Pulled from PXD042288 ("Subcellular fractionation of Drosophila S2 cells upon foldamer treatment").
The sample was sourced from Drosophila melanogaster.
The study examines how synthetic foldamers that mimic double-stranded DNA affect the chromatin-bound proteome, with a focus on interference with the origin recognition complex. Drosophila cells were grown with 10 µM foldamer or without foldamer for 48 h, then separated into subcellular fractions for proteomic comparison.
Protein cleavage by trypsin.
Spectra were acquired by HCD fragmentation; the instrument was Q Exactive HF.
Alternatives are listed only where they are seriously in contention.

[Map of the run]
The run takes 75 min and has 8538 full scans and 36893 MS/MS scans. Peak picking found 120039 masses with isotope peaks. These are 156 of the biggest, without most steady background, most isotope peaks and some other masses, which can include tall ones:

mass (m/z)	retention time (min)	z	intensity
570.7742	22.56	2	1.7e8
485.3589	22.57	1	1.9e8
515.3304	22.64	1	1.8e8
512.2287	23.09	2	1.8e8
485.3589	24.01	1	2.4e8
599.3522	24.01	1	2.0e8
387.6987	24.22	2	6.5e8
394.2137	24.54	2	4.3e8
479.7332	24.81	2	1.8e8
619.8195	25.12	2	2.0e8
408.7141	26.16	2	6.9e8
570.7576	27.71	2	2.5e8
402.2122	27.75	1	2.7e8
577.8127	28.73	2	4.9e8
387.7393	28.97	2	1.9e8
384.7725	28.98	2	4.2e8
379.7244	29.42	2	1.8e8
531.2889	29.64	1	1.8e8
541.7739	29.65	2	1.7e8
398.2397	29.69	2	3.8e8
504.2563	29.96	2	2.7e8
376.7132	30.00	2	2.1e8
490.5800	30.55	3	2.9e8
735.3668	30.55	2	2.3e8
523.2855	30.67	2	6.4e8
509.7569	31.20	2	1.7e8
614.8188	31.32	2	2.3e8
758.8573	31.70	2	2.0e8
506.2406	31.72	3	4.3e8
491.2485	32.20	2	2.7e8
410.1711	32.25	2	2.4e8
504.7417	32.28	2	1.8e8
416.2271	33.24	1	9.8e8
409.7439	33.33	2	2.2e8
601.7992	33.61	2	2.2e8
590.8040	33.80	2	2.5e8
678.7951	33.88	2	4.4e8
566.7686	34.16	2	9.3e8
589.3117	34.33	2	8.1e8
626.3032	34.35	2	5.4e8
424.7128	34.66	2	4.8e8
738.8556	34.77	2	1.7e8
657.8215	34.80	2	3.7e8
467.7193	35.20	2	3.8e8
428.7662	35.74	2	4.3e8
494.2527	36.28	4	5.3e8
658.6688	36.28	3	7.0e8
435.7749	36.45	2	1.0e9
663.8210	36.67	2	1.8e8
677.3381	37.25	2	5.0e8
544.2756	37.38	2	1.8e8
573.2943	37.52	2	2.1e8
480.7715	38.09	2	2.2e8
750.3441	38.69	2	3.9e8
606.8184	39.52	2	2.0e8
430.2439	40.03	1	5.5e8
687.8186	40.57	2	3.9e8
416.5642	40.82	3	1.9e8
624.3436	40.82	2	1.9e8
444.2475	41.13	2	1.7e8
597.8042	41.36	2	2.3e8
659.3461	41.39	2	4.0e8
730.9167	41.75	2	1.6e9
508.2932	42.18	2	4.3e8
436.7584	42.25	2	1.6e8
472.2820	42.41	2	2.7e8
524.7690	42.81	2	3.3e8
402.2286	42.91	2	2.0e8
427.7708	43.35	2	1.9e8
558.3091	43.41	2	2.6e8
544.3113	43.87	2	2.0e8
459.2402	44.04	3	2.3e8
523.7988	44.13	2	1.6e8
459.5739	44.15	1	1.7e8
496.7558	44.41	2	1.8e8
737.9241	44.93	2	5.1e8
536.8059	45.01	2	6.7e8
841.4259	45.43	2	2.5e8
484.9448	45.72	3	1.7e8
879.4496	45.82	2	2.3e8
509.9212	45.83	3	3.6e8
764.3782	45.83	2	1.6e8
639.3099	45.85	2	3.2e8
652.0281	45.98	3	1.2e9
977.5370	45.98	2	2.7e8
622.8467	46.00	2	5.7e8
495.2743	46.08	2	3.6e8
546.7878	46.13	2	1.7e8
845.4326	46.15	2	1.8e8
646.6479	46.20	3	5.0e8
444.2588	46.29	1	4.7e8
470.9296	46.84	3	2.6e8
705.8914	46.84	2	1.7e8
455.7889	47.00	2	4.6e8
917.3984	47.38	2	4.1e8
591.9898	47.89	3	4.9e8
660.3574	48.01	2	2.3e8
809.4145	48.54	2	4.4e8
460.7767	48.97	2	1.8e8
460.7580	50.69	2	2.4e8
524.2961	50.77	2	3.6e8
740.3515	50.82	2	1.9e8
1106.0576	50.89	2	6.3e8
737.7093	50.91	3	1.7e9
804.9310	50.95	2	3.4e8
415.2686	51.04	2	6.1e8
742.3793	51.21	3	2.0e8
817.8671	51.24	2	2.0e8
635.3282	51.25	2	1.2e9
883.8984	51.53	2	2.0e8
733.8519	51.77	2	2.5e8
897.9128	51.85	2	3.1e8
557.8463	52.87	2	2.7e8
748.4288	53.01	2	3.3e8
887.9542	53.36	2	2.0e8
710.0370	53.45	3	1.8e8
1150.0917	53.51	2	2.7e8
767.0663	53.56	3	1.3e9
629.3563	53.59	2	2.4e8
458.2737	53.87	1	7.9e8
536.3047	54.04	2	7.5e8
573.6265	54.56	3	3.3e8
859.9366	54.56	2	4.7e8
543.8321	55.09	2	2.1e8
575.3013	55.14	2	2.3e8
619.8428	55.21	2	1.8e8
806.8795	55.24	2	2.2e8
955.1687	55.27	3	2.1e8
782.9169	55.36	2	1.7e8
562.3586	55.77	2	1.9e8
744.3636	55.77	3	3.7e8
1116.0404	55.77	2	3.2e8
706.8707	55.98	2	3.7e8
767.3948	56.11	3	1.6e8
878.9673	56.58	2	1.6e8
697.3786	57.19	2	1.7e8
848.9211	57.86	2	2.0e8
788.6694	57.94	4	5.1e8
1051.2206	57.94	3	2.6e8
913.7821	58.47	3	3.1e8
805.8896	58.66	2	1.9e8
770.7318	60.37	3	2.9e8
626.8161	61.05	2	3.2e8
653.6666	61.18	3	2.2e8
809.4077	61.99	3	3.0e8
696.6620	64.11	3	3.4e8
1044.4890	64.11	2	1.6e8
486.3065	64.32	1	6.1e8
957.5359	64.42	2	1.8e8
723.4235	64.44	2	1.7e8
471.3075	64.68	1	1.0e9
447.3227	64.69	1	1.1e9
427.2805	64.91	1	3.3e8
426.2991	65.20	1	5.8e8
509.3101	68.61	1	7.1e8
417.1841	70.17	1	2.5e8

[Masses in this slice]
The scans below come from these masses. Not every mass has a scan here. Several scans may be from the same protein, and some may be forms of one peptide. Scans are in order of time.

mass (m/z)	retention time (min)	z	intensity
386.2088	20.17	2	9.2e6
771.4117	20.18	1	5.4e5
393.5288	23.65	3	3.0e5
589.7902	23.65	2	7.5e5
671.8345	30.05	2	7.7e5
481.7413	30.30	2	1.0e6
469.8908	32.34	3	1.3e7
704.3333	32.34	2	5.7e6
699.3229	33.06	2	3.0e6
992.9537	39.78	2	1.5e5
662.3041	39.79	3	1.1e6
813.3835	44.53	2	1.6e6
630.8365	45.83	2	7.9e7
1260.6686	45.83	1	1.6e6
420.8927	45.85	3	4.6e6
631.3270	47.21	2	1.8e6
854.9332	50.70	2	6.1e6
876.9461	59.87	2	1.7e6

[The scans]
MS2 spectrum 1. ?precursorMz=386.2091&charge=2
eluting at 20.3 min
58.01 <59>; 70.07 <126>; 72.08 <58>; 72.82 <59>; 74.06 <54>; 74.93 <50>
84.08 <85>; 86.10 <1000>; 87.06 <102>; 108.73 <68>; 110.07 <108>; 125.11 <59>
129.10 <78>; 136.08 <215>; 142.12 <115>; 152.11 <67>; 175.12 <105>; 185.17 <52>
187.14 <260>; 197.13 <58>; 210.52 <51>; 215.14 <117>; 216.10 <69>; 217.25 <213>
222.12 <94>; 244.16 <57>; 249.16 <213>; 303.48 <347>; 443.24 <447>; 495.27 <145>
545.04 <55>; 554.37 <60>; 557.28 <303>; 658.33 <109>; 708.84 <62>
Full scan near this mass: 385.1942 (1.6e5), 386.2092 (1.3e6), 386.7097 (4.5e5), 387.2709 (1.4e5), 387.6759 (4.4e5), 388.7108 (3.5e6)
Peptide: LTNPNGR (confidence 0.95)
Protein: Large ribosomal subunit protein eL32 (RpL32, P04359)
Peak assignments:
- 70.07: immonium P
- 74.06: immonium T
- 86.10: immonium L/I
- 87.06: immonium N
- 175.12: y1
- 187.14: a2
- 197.13: b2-H2O
- 215.14: b2
- 216.10: int(TN)
- 222.12: y4^2+
- 443.24: y4
- 557.28: y5
- 658.33: y6

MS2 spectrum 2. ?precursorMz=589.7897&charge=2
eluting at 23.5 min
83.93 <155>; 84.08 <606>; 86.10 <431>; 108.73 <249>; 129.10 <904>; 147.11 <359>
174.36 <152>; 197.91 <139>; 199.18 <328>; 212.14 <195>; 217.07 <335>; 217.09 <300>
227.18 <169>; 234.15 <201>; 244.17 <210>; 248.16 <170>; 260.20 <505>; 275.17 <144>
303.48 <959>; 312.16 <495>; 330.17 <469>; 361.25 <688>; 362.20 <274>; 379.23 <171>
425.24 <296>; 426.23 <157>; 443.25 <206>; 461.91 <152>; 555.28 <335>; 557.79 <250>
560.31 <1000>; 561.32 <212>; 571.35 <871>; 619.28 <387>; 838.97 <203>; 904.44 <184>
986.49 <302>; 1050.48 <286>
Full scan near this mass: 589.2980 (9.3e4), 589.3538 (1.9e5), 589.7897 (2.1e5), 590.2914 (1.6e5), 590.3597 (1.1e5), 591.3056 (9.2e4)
Peptide: KM[Oxidation]DIDPTNTK (confidence 0.99)
Protein: Actin-related protein 2 (Arp2, P45888)
Peak assignments:
- 84.08: immonium K-NH3
- 86.10: immonium L/I
- 129.10: y1-H2O
- 147.11: y1
- 212.14: b2-CH4SO
- 248.16: y2
- 362.20: y3
- 555.28: b5-CH4SO
- 557.79: prec-CH4SO^2+
- 560.31: y5
- 619.28: b5
- 986.49: y9-CH4SO
- 1050.48: y9

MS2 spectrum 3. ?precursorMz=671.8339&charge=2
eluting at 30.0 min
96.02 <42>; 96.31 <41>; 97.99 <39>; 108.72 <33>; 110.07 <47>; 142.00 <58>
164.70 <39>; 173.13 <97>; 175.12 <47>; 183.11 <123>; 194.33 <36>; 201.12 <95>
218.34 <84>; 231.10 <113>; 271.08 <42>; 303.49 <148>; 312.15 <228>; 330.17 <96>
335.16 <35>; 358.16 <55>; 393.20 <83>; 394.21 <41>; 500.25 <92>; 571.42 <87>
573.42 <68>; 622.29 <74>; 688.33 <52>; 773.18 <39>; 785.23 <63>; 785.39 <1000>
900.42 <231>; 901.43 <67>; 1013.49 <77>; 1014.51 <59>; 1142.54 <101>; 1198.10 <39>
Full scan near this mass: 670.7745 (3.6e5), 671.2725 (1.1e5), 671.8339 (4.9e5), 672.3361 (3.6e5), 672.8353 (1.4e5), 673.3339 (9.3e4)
Peptide: VTEIDPGQQEAR (confidence 0.99)
Protein: Tetratricopeptide repeat protein 1 (Ttc1, Q9VEV3)
Peak assignments:
- 173.13: a2
- 175.12: y1
- 183.11: b2-H2O
- 201.12: b2
- 231.10: int(TE)
- 312.15: b3-H2O
- 330.17: b3
- 358.16: int(EID)
- 393.20: y7^2+
- 622.29: y11^2+
- 688.33: y6
- 785.39: y7
- 900.42: y8
- 1013.49: y9
- 1142.54: y10

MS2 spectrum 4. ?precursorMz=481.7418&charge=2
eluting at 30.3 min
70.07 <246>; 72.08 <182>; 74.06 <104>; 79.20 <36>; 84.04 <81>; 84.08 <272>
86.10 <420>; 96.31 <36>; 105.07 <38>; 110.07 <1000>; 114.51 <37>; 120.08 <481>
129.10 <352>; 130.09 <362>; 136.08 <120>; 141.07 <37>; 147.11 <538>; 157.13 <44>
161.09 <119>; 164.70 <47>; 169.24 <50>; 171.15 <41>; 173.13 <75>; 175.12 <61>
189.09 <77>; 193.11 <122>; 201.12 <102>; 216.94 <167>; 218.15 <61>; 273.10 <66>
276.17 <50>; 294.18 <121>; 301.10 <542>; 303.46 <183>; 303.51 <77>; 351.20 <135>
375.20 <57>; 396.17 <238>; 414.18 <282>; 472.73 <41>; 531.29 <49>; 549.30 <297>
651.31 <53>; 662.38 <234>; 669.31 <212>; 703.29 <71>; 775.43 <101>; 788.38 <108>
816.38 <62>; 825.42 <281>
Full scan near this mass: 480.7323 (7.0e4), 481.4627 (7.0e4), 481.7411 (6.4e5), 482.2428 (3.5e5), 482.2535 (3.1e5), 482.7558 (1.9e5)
Peptide: HM[Dioxidation]LPTGFK (confidence 0.90)
Protein: Large ribosomal subunit protein eL32 (RpL32, P04359)
Peak assignments:
- 70.07: immonium P
- 74.06: immonium T
- 84.08: immonium K-NH3
- 86.10: immonium L/I
- 110.07: immonium H
- 120.08: immonium F
- 129.10: y1-H2O
- 130.09: y1-NH3
- 147.11: y1
- 273.10: a2
- 276.17: y2-H2O
- 294.18: y2
- 301.10: b2
- 351.20: y3
- 396.17: b3-H2O
- 414.18: b3
- 472.73: prec-H2O^2+
- 531.29: y5-H2O
- 549.30: y5
- 669.31: b6
- 788.38: a7
- 816.38: b7
- 825.42: y7

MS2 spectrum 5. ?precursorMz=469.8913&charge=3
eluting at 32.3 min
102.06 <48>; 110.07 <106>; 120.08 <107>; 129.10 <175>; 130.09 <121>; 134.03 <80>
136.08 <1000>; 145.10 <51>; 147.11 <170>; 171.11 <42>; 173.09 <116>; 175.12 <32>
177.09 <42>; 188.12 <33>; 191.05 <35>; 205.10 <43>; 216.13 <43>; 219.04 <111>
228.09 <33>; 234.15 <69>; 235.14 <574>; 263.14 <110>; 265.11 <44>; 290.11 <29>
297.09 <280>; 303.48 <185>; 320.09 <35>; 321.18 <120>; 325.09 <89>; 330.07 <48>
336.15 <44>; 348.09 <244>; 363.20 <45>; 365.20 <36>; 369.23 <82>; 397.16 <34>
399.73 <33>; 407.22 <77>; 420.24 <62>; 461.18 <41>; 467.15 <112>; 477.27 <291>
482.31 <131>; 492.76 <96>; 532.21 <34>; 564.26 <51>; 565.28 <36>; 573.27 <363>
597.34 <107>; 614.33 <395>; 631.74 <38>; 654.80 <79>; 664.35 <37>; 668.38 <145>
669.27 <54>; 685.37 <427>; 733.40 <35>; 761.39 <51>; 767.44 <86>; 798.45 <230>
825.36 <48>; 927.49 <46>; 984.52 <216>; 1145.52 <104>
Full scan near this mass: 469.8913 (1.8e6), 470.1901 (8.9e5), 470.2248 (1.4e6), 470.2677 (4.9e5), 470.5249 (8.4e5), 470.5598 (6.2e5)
Peptide: VYC[+58.0055]GEIAHGVSSK (confidence 0.90)
Protein: Large ribosomal subunit protein eL32 (RpL32, P04359)
Peak assignments:
- 102.06: immonium E
- 110.07: immonium H
- 129.10: y1-H2O
- 130.09: y1-NH3
- 136.08: immonium Y
- 147.11: y1
- 191.05: int(C[+58.0055]G-CO)
- 216.13: y2-H2O
- 219.04: int(C[+58.0055]G)
- 234.15: y2
- 235.14: a2
- 263.14: b2
- 297.09: int(YC[+58.0055]-CO)
- 321.18: y3
- 325.09: int(YC[+58.0055])
- 330.07: int(C[+58.0055]GE-H2O)
- 348.09: int(C[+58.0055]GE)
- 365.20: int(AHGV)
- 399.73: y8^2+
- 420.24: y4
- 477.27: y5
- 492.76: y10^2+
- 564.26: y11-H2O^2+
- 573.27: y11^2+
- 614.33: y6
- 654.80: y12^2+
- 685.37: y7
- 798.45: y8
- 927.49: y9
- 984.52: y10
- 1145.52: y11

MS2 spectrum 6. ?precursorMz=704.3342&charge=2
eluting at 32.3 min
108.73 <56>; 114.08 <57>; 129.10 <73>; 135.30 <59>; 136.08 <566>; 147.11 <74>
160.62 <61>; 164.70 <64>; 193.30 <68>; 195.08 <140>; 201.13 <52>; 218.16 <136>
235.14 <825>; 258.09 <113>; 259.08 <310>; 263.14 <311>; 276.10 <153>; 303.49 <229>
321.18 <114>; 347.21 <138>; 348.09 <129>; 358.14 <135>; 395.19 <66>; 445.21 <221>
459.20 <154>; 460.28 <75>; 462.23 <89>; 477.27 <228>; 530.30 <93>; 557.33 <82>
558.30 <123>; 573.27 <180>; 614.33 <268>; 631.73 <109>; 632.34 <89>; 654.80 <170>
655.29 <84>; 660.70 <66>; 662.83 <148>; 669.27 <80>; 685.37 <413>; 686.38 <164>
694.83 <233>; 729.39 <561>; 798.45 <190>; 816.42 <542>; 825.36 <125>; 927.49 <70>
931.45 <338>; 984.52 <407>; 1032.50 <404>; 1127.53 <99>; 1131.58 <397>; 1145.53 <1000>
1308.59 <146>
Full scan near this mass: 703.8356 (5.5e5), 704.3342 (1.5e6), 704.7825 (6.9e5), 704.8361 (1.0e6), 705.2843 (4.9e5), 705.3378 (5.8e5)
The same neutral mass as scan 5, at another charge and at about the same time. Recurring here: scan 5's y6, y7, y8, y9, y10, y11, y11^2+ and y12^2+.
Peptide: VYC[+58.0055]GEIAHGVSSK (confidence 0.90)
Protein: Large ribosomal subunit protein eL32 (RpL32, P04359)
Peak assignments:
- 129.10: y1-H2O
- 136.08: immonium Y
- 147.11: y1
- 235.14: a2
- 263.14: b2
- 321.18: y3
- 348.09: int(C[+58.0055]GE)
- 477.27: y5
- 573.27: y11^2+
- 614.33: y6
- 654.80: y12^2+
- 685.37: y7
- 798.45: y8
- 927.49: y9
- 984.52: y10
- 1127.53: y11-H2O
- 1145.53: y11
- 1308.59: y12

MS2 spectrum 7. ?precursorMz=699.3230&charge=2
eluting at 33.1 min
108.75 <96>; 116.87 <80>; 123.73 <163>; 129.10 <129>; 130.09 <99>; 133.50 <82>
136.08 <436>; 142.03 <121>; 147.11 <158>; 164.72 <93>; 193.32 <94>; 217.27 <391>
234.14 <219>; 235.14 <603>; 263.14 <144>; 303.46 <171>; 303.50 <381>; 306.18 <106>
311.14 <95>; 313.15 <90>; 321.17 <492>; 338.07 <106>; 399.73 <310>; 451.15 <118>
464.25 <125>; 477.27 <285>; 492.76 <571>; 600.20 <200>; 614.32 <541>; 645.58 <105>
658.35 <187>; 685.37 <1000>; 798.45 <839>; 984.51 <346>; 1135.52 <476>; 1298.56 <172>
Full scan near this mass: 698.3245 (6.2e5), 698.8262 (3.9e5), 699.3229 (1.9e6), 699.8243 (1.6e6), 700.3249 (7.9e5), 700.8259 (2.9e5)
Peptide: VYC[+47.9847]GEIAHGVSSK (confidence 0.40); alternatively something unlisted (confidence 0.60)
Protein: Large ribosomal subunit protein eL32 (RpL32, P04359), if the peptide is right
Peak assignments:
- 129.10: y1-H2O
- 130.09: y1-NH3
- 136.08: immonium Y
- 147.11: y1
- 234.14: y2
- 235.14: a2
- 263.14: b2
- 321.17: y3
- 338.07: int(C[+47.9847]GE)
- 399.73: y8^2+
- 451.15: int(C[+47.9847]GEI)
- 464.25: y9^2+
- 477.27: y5
- 492.76: y10^2+
- 600.20: b5
- 614.32: y6
- 685.37: y7
- 798.45: y8
- 984.51: y10
- 1135.52: y11
- 1298.56: y12

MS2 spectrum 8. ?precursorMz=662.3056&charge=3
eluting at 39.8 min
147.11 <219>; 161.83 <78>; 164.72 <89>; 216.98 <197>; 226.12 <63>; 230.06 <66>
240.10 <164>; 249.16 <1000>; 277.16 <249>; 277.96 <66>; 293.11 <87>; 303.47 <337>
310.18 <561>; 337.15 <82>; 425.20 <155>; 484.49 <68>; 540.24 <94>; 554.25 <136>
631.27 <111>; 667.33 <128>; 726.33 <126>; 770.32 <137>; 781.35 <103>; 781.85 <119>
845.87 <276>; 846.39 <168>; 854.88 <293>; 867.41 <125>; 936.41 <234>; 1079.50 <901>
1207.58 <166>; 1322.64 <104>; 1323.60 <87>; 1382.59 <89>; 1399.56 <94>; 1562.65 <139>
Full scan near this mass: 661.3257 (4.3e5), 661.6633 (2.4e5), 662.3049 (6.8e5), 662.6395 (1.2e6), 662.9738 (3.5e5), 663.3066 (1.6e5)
Peptide: LYEQEDKPDEALEDYK (confidence 0.99)
Protein: Tetratricopeptide repeat protein 1 (Ttc1, Q9VEV3)
Peak assignments:
- 147.11: y1
- 249.16: a2
- 277.16: b2
- 293.11: int(YE)
- 310.18: y2
- 425.20: y3
- 554.25: y4
- 667.33: y5
- 726.33: y12^2+
- 781.35: y13-H2O^2+
- 781.85: y13-NH3^2+
- 845.87: y14-H2O^2+
- 854.88: y14^2+
- 867.41: y7
- 936.41: y15^2+
- 1079.50: y9
- 1207.58: y10

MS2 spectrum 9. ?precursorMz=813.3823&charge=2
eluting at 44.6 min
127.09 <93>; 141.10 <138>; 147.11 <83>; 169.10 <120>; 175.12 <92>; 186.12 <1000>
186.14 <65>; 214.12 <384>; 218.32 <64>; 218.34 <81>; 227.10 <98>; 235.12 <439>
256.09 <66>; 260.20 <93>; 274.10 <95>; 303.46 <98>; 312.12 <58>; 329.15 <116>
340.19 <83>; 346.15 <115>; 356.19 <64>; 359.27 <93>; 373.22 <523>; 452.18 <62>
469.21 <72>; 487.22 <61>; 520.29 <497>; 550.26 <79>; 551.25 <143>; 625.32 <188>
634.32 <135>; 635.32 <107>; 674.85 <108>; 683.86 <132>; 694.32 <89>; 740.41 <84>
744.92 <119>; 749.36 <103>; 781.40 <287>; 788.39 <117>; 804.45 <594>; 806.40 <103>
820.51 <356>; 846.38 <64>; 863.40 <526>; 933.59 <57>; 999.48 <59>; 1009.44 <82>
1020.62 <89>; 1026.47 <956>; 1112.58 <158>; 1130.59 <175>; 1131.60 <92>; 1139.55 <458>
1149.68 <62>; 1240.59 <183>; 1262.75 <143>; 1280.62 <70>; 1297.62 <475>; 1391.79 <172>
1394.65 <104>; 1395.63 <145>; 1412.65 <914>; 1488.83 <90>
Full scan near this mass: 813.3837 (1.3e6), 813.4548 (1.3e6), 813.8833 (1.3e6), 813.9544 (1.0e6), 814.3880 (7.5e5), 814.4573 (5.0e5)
Peptide: NVDGTLYNNDFPTR (confidence 0.99)
Protein: Signal recognition particle 19 kDa protein (Srp19, P49963)
Peak assignments:
- 175.12: y1
- 186.12: a2
- 214.12: b2
- 256.09: int(DGT-H2O)
- 274.10: int(DGT)
- 312.12: b3-NH3
- 329.15: b3
- 356.19: y3-NH3
- 373.22: y3
- 487.22: b5
- 520.29: y4
- 635.32: y5
- 749.36: y6
- 846.38: y7-NH3
- 863.40: y7
- 1009.44: y8-NH3
- 1026.47: y8
- 1139.55: y9
- 1240.59: y10
- 1297.62: y11
- 1394.65: y12-H2O
- 1395.63: y12-NH3
- 1412.65: y12
Likely co-fragmented peptide: HPELESIPNLHVIK [z=2] - y1 147.11, b2 235.12, y2 260.20, y3 359.27, b7 806.40, y7 820.51, y8 933.59, y9 1020.62, b10 1130.59, y11 1262.75, y12 1391.79

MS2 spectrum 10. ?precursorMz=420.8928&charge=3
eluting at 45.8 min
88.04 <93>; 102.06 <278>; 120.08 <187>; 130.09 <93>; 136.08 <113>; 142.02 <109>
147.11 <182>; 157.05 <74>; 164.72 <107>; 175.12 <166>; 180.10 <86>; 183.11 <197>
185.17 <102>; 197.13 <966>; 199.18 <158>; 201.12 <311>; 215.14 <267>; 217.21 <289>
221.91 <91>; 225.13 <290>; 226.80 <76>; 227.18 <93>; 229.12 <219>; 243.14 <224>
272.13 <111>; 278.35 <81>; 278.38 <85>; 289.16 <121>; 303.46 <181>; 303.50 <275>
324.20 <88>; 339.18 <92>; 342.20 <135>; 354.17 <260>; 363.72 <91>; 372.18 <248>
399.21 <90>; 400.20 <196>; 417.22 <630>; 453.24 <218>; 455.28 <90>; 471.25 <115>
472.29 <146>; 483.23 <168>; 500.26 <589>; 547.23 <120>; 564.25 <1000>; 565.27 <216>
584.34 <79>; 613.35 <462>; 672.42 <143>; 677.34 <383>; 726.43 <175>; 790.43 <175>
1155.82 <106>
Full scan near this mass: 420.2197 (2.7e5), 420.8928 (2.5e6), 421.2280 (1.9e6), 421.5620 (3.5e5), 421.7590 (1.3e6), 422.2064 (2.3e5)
Peptide: ELEVLLM[Oxidation]QNR (confidence 0.99)
Protein: Large ribosomal subunit protein eL32 (RpL32, P04359)
Peak assignments:
- 102.06: a1
- 175.12: y1
- 199.18: int(LL-CO)
- 201.12: int(EV-CO)
- 215.14: a2
- 225.13: b2-H2O
- 227.18: int(LL)
- 229.12: int(EV)
- 243.14: b2
- 272.13: y2-NH3
- 289.16: y2
- 339.18: y5^2+
- 342.20: int(LEV)
- 354.17: b3-H2O
- 372.18: b3
- 399.21: y3-H2O
- 400.20: y3-NH3
- 417.22: y3
- 453.24: b4-H2O
- 471.25: b4
- 500.26: y4-CH4SO
- 547.23: y4-NH3
- 564.25: y4
- 584.34: b5
- 613.35: y5-CH4SO
- 677.34: y5
- 726.43: y6-CH4SO
- 790.43: y6

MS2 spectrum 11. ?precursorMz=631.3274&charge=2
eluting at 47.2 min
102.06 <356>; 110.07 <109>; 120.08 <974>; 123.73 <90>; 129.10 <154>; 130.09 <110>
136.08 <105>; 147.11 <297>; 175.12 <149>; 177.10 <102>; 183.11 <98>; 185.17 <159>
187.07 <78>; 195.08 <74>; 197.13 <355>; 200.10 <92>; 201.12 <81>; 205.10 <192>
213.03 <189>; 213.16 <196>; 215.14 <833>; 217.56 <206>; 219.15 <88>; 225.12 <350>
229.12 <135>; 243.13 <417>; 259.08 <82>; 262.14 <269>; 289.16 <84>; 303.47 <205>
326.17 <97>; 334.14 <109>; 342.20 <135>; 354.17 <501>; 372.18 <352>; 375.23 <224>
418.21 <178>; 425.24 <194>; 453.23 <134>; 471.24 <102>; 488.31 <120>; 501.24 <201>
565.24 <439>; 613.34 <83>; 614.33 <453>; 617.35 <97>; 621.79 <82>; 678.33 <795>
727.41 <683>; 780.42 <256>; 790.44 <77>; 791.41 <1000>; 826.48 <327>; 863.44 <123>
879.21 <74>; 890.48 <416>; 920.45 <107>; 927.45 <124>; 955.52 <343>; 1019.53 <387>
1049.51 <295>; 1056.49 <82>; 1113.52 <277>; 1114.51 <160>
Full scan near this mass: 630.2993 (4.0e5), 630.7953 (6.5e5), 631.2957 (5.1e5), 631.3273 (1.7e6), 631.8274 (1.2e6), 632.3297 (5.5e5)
Against scan 10, this peptide measures about 0.98 Da heavier. Shared peaks include scan 10's b2, b3, b4, y1 and y2. Shifted by that mass: that scan's y3 to 418.21, y4 to 565.24, y5 to 678.33, y6 to 791.41.
Peptide: ELEVLLM[Oxidation]Q[Deamidated]NR (confidence 0.90); alternatively ELEVLLM[Oxidation]QN[Deamidated]R (confidence 0.05)
Too few site-determining ions to place the modification firmly.
Protein: Large ribosomal subunit protein eL32 (RpL32, P04359)
Peak assignments, assuming the first:
- 102.06: a1
- 175.12: y1
- 185.17: int(VL-CO)
- 201.12: int(EV-CO)
- 213.16: int(VL)
- 215.14: a2
- 225.12: b2-H2O
- 229.12: int(EV)
- 243.13: b2
- 289.16: y2
- 342.20: int(LEV)
- 354.17: b3-H2O
- 372.18: b3
- 418.21: y3
- 453.23: b4-H2O
- 471.24: b4
- 501.24: y4-CH4SO
- 565.24: y4
- 614.33: y5-CH4SO
- 678.33: y5
- 727.41: y6-CH4SO
- 791.41: y6
- 826.48: y7-CH4SO
- 890.48: y7
- 1019.53: y8

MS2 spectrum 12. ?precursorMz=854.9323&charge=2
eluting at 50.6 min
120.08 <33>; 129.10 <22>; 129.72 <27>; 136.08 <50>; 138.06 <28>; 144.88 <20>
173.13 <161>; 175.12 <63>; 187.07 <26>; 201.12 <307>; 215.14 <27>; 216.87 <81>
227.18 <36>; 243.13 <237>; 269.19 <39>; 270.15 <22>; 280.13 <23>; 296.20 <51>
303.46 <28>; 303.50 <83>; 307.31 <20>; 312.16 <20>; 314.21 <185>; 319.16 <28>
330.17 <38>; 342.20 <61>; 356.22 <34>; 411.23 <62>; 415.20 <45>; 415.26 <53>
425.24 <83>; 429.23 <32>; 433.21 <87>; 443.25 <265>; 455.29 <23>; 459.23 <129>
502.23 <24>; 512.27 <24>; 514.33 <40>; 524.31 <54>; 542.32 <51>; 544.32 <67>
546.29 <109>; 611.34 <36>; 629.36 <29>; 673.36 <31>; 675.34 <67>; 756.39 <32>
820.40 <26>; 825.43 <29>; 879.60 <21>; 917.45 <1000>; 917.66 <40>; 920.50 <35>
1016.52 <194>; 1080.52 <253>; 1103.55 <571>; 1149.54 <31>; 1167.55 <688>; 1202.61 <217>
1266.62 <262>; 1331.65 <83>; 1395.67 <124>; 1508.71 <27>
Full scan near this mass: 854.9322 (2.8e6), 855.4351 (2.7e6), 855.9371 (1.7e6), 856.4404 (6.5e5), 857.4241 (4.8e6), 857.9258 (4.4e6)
Peptide: SLLEVSYPM[Oxidation]ENGVVR (confidence 0.99)
Protein: Actin-related protein 2 (Arp2, P45888)
Peak assignments:
- 136.08: immonium Y
- 173.13: a2
- 175.12: y1
- 201.12: b2
- 215.14: int(LE-CO)
- 227.18: int(LL)
- 243.13: int(LE)
- 296.20: b3-H2O
- 314.21: b3
- 342.20: int(LEV)
- 356.22: int(LLE)
- 415.26: a4
- 425.24: b4-H2O
- 429.23: int(LEVS)
- 443.25: b4
- 455.29: int(LLEV)
- 459.23: y8^2+
- 514.33: a5
- 524.31: b5-H2O
- 542.32: b5
- 544.32: y5
- 611.34: b6-H2O
- 629.36: b6
- 673.36: y6
- 820.40: y7
- 917.45: y8
- 1016.52: y9-CH4SO
- 1080.52: y9
- 1103.55: y10-CH4SO
- 1149.54: y10-H2O
- 1167.55: y10
- 1266.62: y11
- 1331.65: y12-CH4SO
- 1395.67: y12

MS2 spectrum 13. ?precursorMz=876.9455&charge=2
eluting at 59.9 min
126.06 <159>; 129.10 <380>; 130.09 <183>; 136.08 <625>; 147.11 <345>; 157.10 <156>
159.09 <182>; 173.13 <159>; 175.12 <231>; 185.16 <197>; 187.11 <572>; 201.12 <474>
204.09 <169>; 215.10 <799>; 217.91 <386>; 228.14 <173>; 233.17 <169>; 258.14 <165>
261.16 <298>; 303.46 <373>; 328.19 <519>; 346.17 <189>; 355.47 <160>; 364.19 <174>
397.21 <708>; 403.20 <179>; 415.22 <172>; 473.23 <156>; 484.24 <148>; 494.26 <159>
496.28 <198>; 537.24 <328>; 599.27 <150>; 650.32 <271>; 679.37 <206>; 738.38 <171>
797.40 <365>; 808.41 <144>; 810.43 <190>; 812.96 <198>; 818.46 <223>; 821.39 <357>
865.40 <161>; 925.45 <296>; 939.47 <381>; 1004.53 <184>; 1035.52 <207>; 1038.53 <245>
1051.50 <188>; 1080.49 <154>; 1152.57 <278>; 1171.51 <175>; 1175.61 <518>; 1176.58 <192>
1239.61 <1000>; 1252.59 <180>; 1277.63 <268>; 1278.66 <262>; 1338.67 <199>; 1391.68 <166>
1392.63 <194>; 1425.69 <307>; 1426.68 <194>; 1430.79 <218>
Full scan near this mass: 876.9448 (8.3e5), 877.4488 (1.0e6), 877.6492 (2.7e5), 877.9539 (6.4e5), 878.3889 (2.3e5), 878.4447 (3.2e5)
Peptide: DVLSVSNLQFLM[Oxidation]ENK (confidence 0.99)
Protein: Signal recognition particle 19 kDa protein (Srp19, P49963)
Peak assignments:
- 129.10: y1-H2O
- 130.09: y1-NH3
- 147.11: y1
- 173.13: int(LS-CO)
- 187.11: a2
- 201.12: int(LS)
- 215.10: b2
- 228.14: int(NL)
- 261.16: y2
- 328.19: b3
- 397.21: b4-H2O
- 415.22: b4
- 473.23: y4-CH4SO
- 496.28: b5-H2O
- 537.24: y4
- 650.32: y5
- 797.40: y6
- 810.43: b8-H2O
- 925.45: y7
- 939.47: b9-NH3
- 1038.53: y8
- 1152.57: y9
- 1175.61: y10-CH4SO
- 1239.61: y10
- 1338.67: y11
- 1425.69: y12

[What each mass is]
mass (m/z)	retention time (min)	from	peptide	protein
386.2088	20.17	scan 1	LTNPNGR	RpL32
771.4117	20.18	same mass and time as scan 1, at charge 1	LTNPNGR	RpL32
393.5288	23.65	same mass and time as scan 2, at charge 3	KM[Oxidation]DIDPTNTK	Arp2
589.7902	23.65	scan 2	KM[Oxidation]DIDPTNTK	Arp2
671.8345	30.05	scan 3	VTEIDPGQQEAR	Ttc1
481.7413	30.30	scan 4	HM[Dioxidation]LPTGFK	RpL32
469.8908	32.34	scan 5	VYC[+58.0055]GEIAHGVSSK	RpL32
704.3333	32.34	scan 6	VYC[+58.0055]GEIAHGVSSK	RpL32
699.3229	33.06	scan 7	VYC[+47.9847]GEIAHGVSSK (only a guess)	RpL32, if the peptide is right
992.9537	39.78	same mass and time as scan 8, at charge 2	LYEQEDKPDEALEDYK	Ttc1
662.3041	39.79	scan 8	LYEQEDKPDEALEDYK	Ttc1
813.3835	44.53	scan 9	NVDGTLYNNDFPTR	Srp19
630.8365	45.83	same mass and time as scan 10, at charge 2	ELEVLLM[Oxidation]QNR	RpL32
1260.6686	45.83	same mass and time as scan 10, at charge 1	ELEVLLM[Oxidation]QNR	RpL32
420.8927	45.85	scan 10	ELEVLLM[Oxidation]QNR	RpL32
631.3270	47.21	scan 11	ELEVLLM[Oxidation]Q[Deamidated]NR (site uncertain)	RpL32
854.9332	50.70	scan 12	SLLEVSYPM[Oxidation]ENGVVR	Arp2
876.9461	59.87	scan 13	DVLSVSNLQFLM[Oxidation]ENK	Srp19

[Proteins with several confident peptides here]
- Scans 1, 4, 5, 6, 10 and 11: 4 peptides of Large ribosomal subunit protein eL32 (RpL32, P04359). These scans cover residues 67-74, 83-105 and 121-127 of its 134 residues. Scan 7 may belong here too.
- Scans 2 and 12: 2 peptides of Actin-related protein 2 (Arp2, P45888). These scans cover residues 71-85 and 102-111 of its 399 residues.
- Scans 3 and 8: 2 peptides of Tetratricopeptide repeat protein 1 (Ttc1, Q9VEV3). These scans cover residues 176-191 and 193-204 of its 263 residues.
- Scans 9 and 13: 2 peptides of Signal recognition particle 19 kDa protein (Srp19, P49963). These scans cover residues 59-73 and 95-108 of its 160 residues.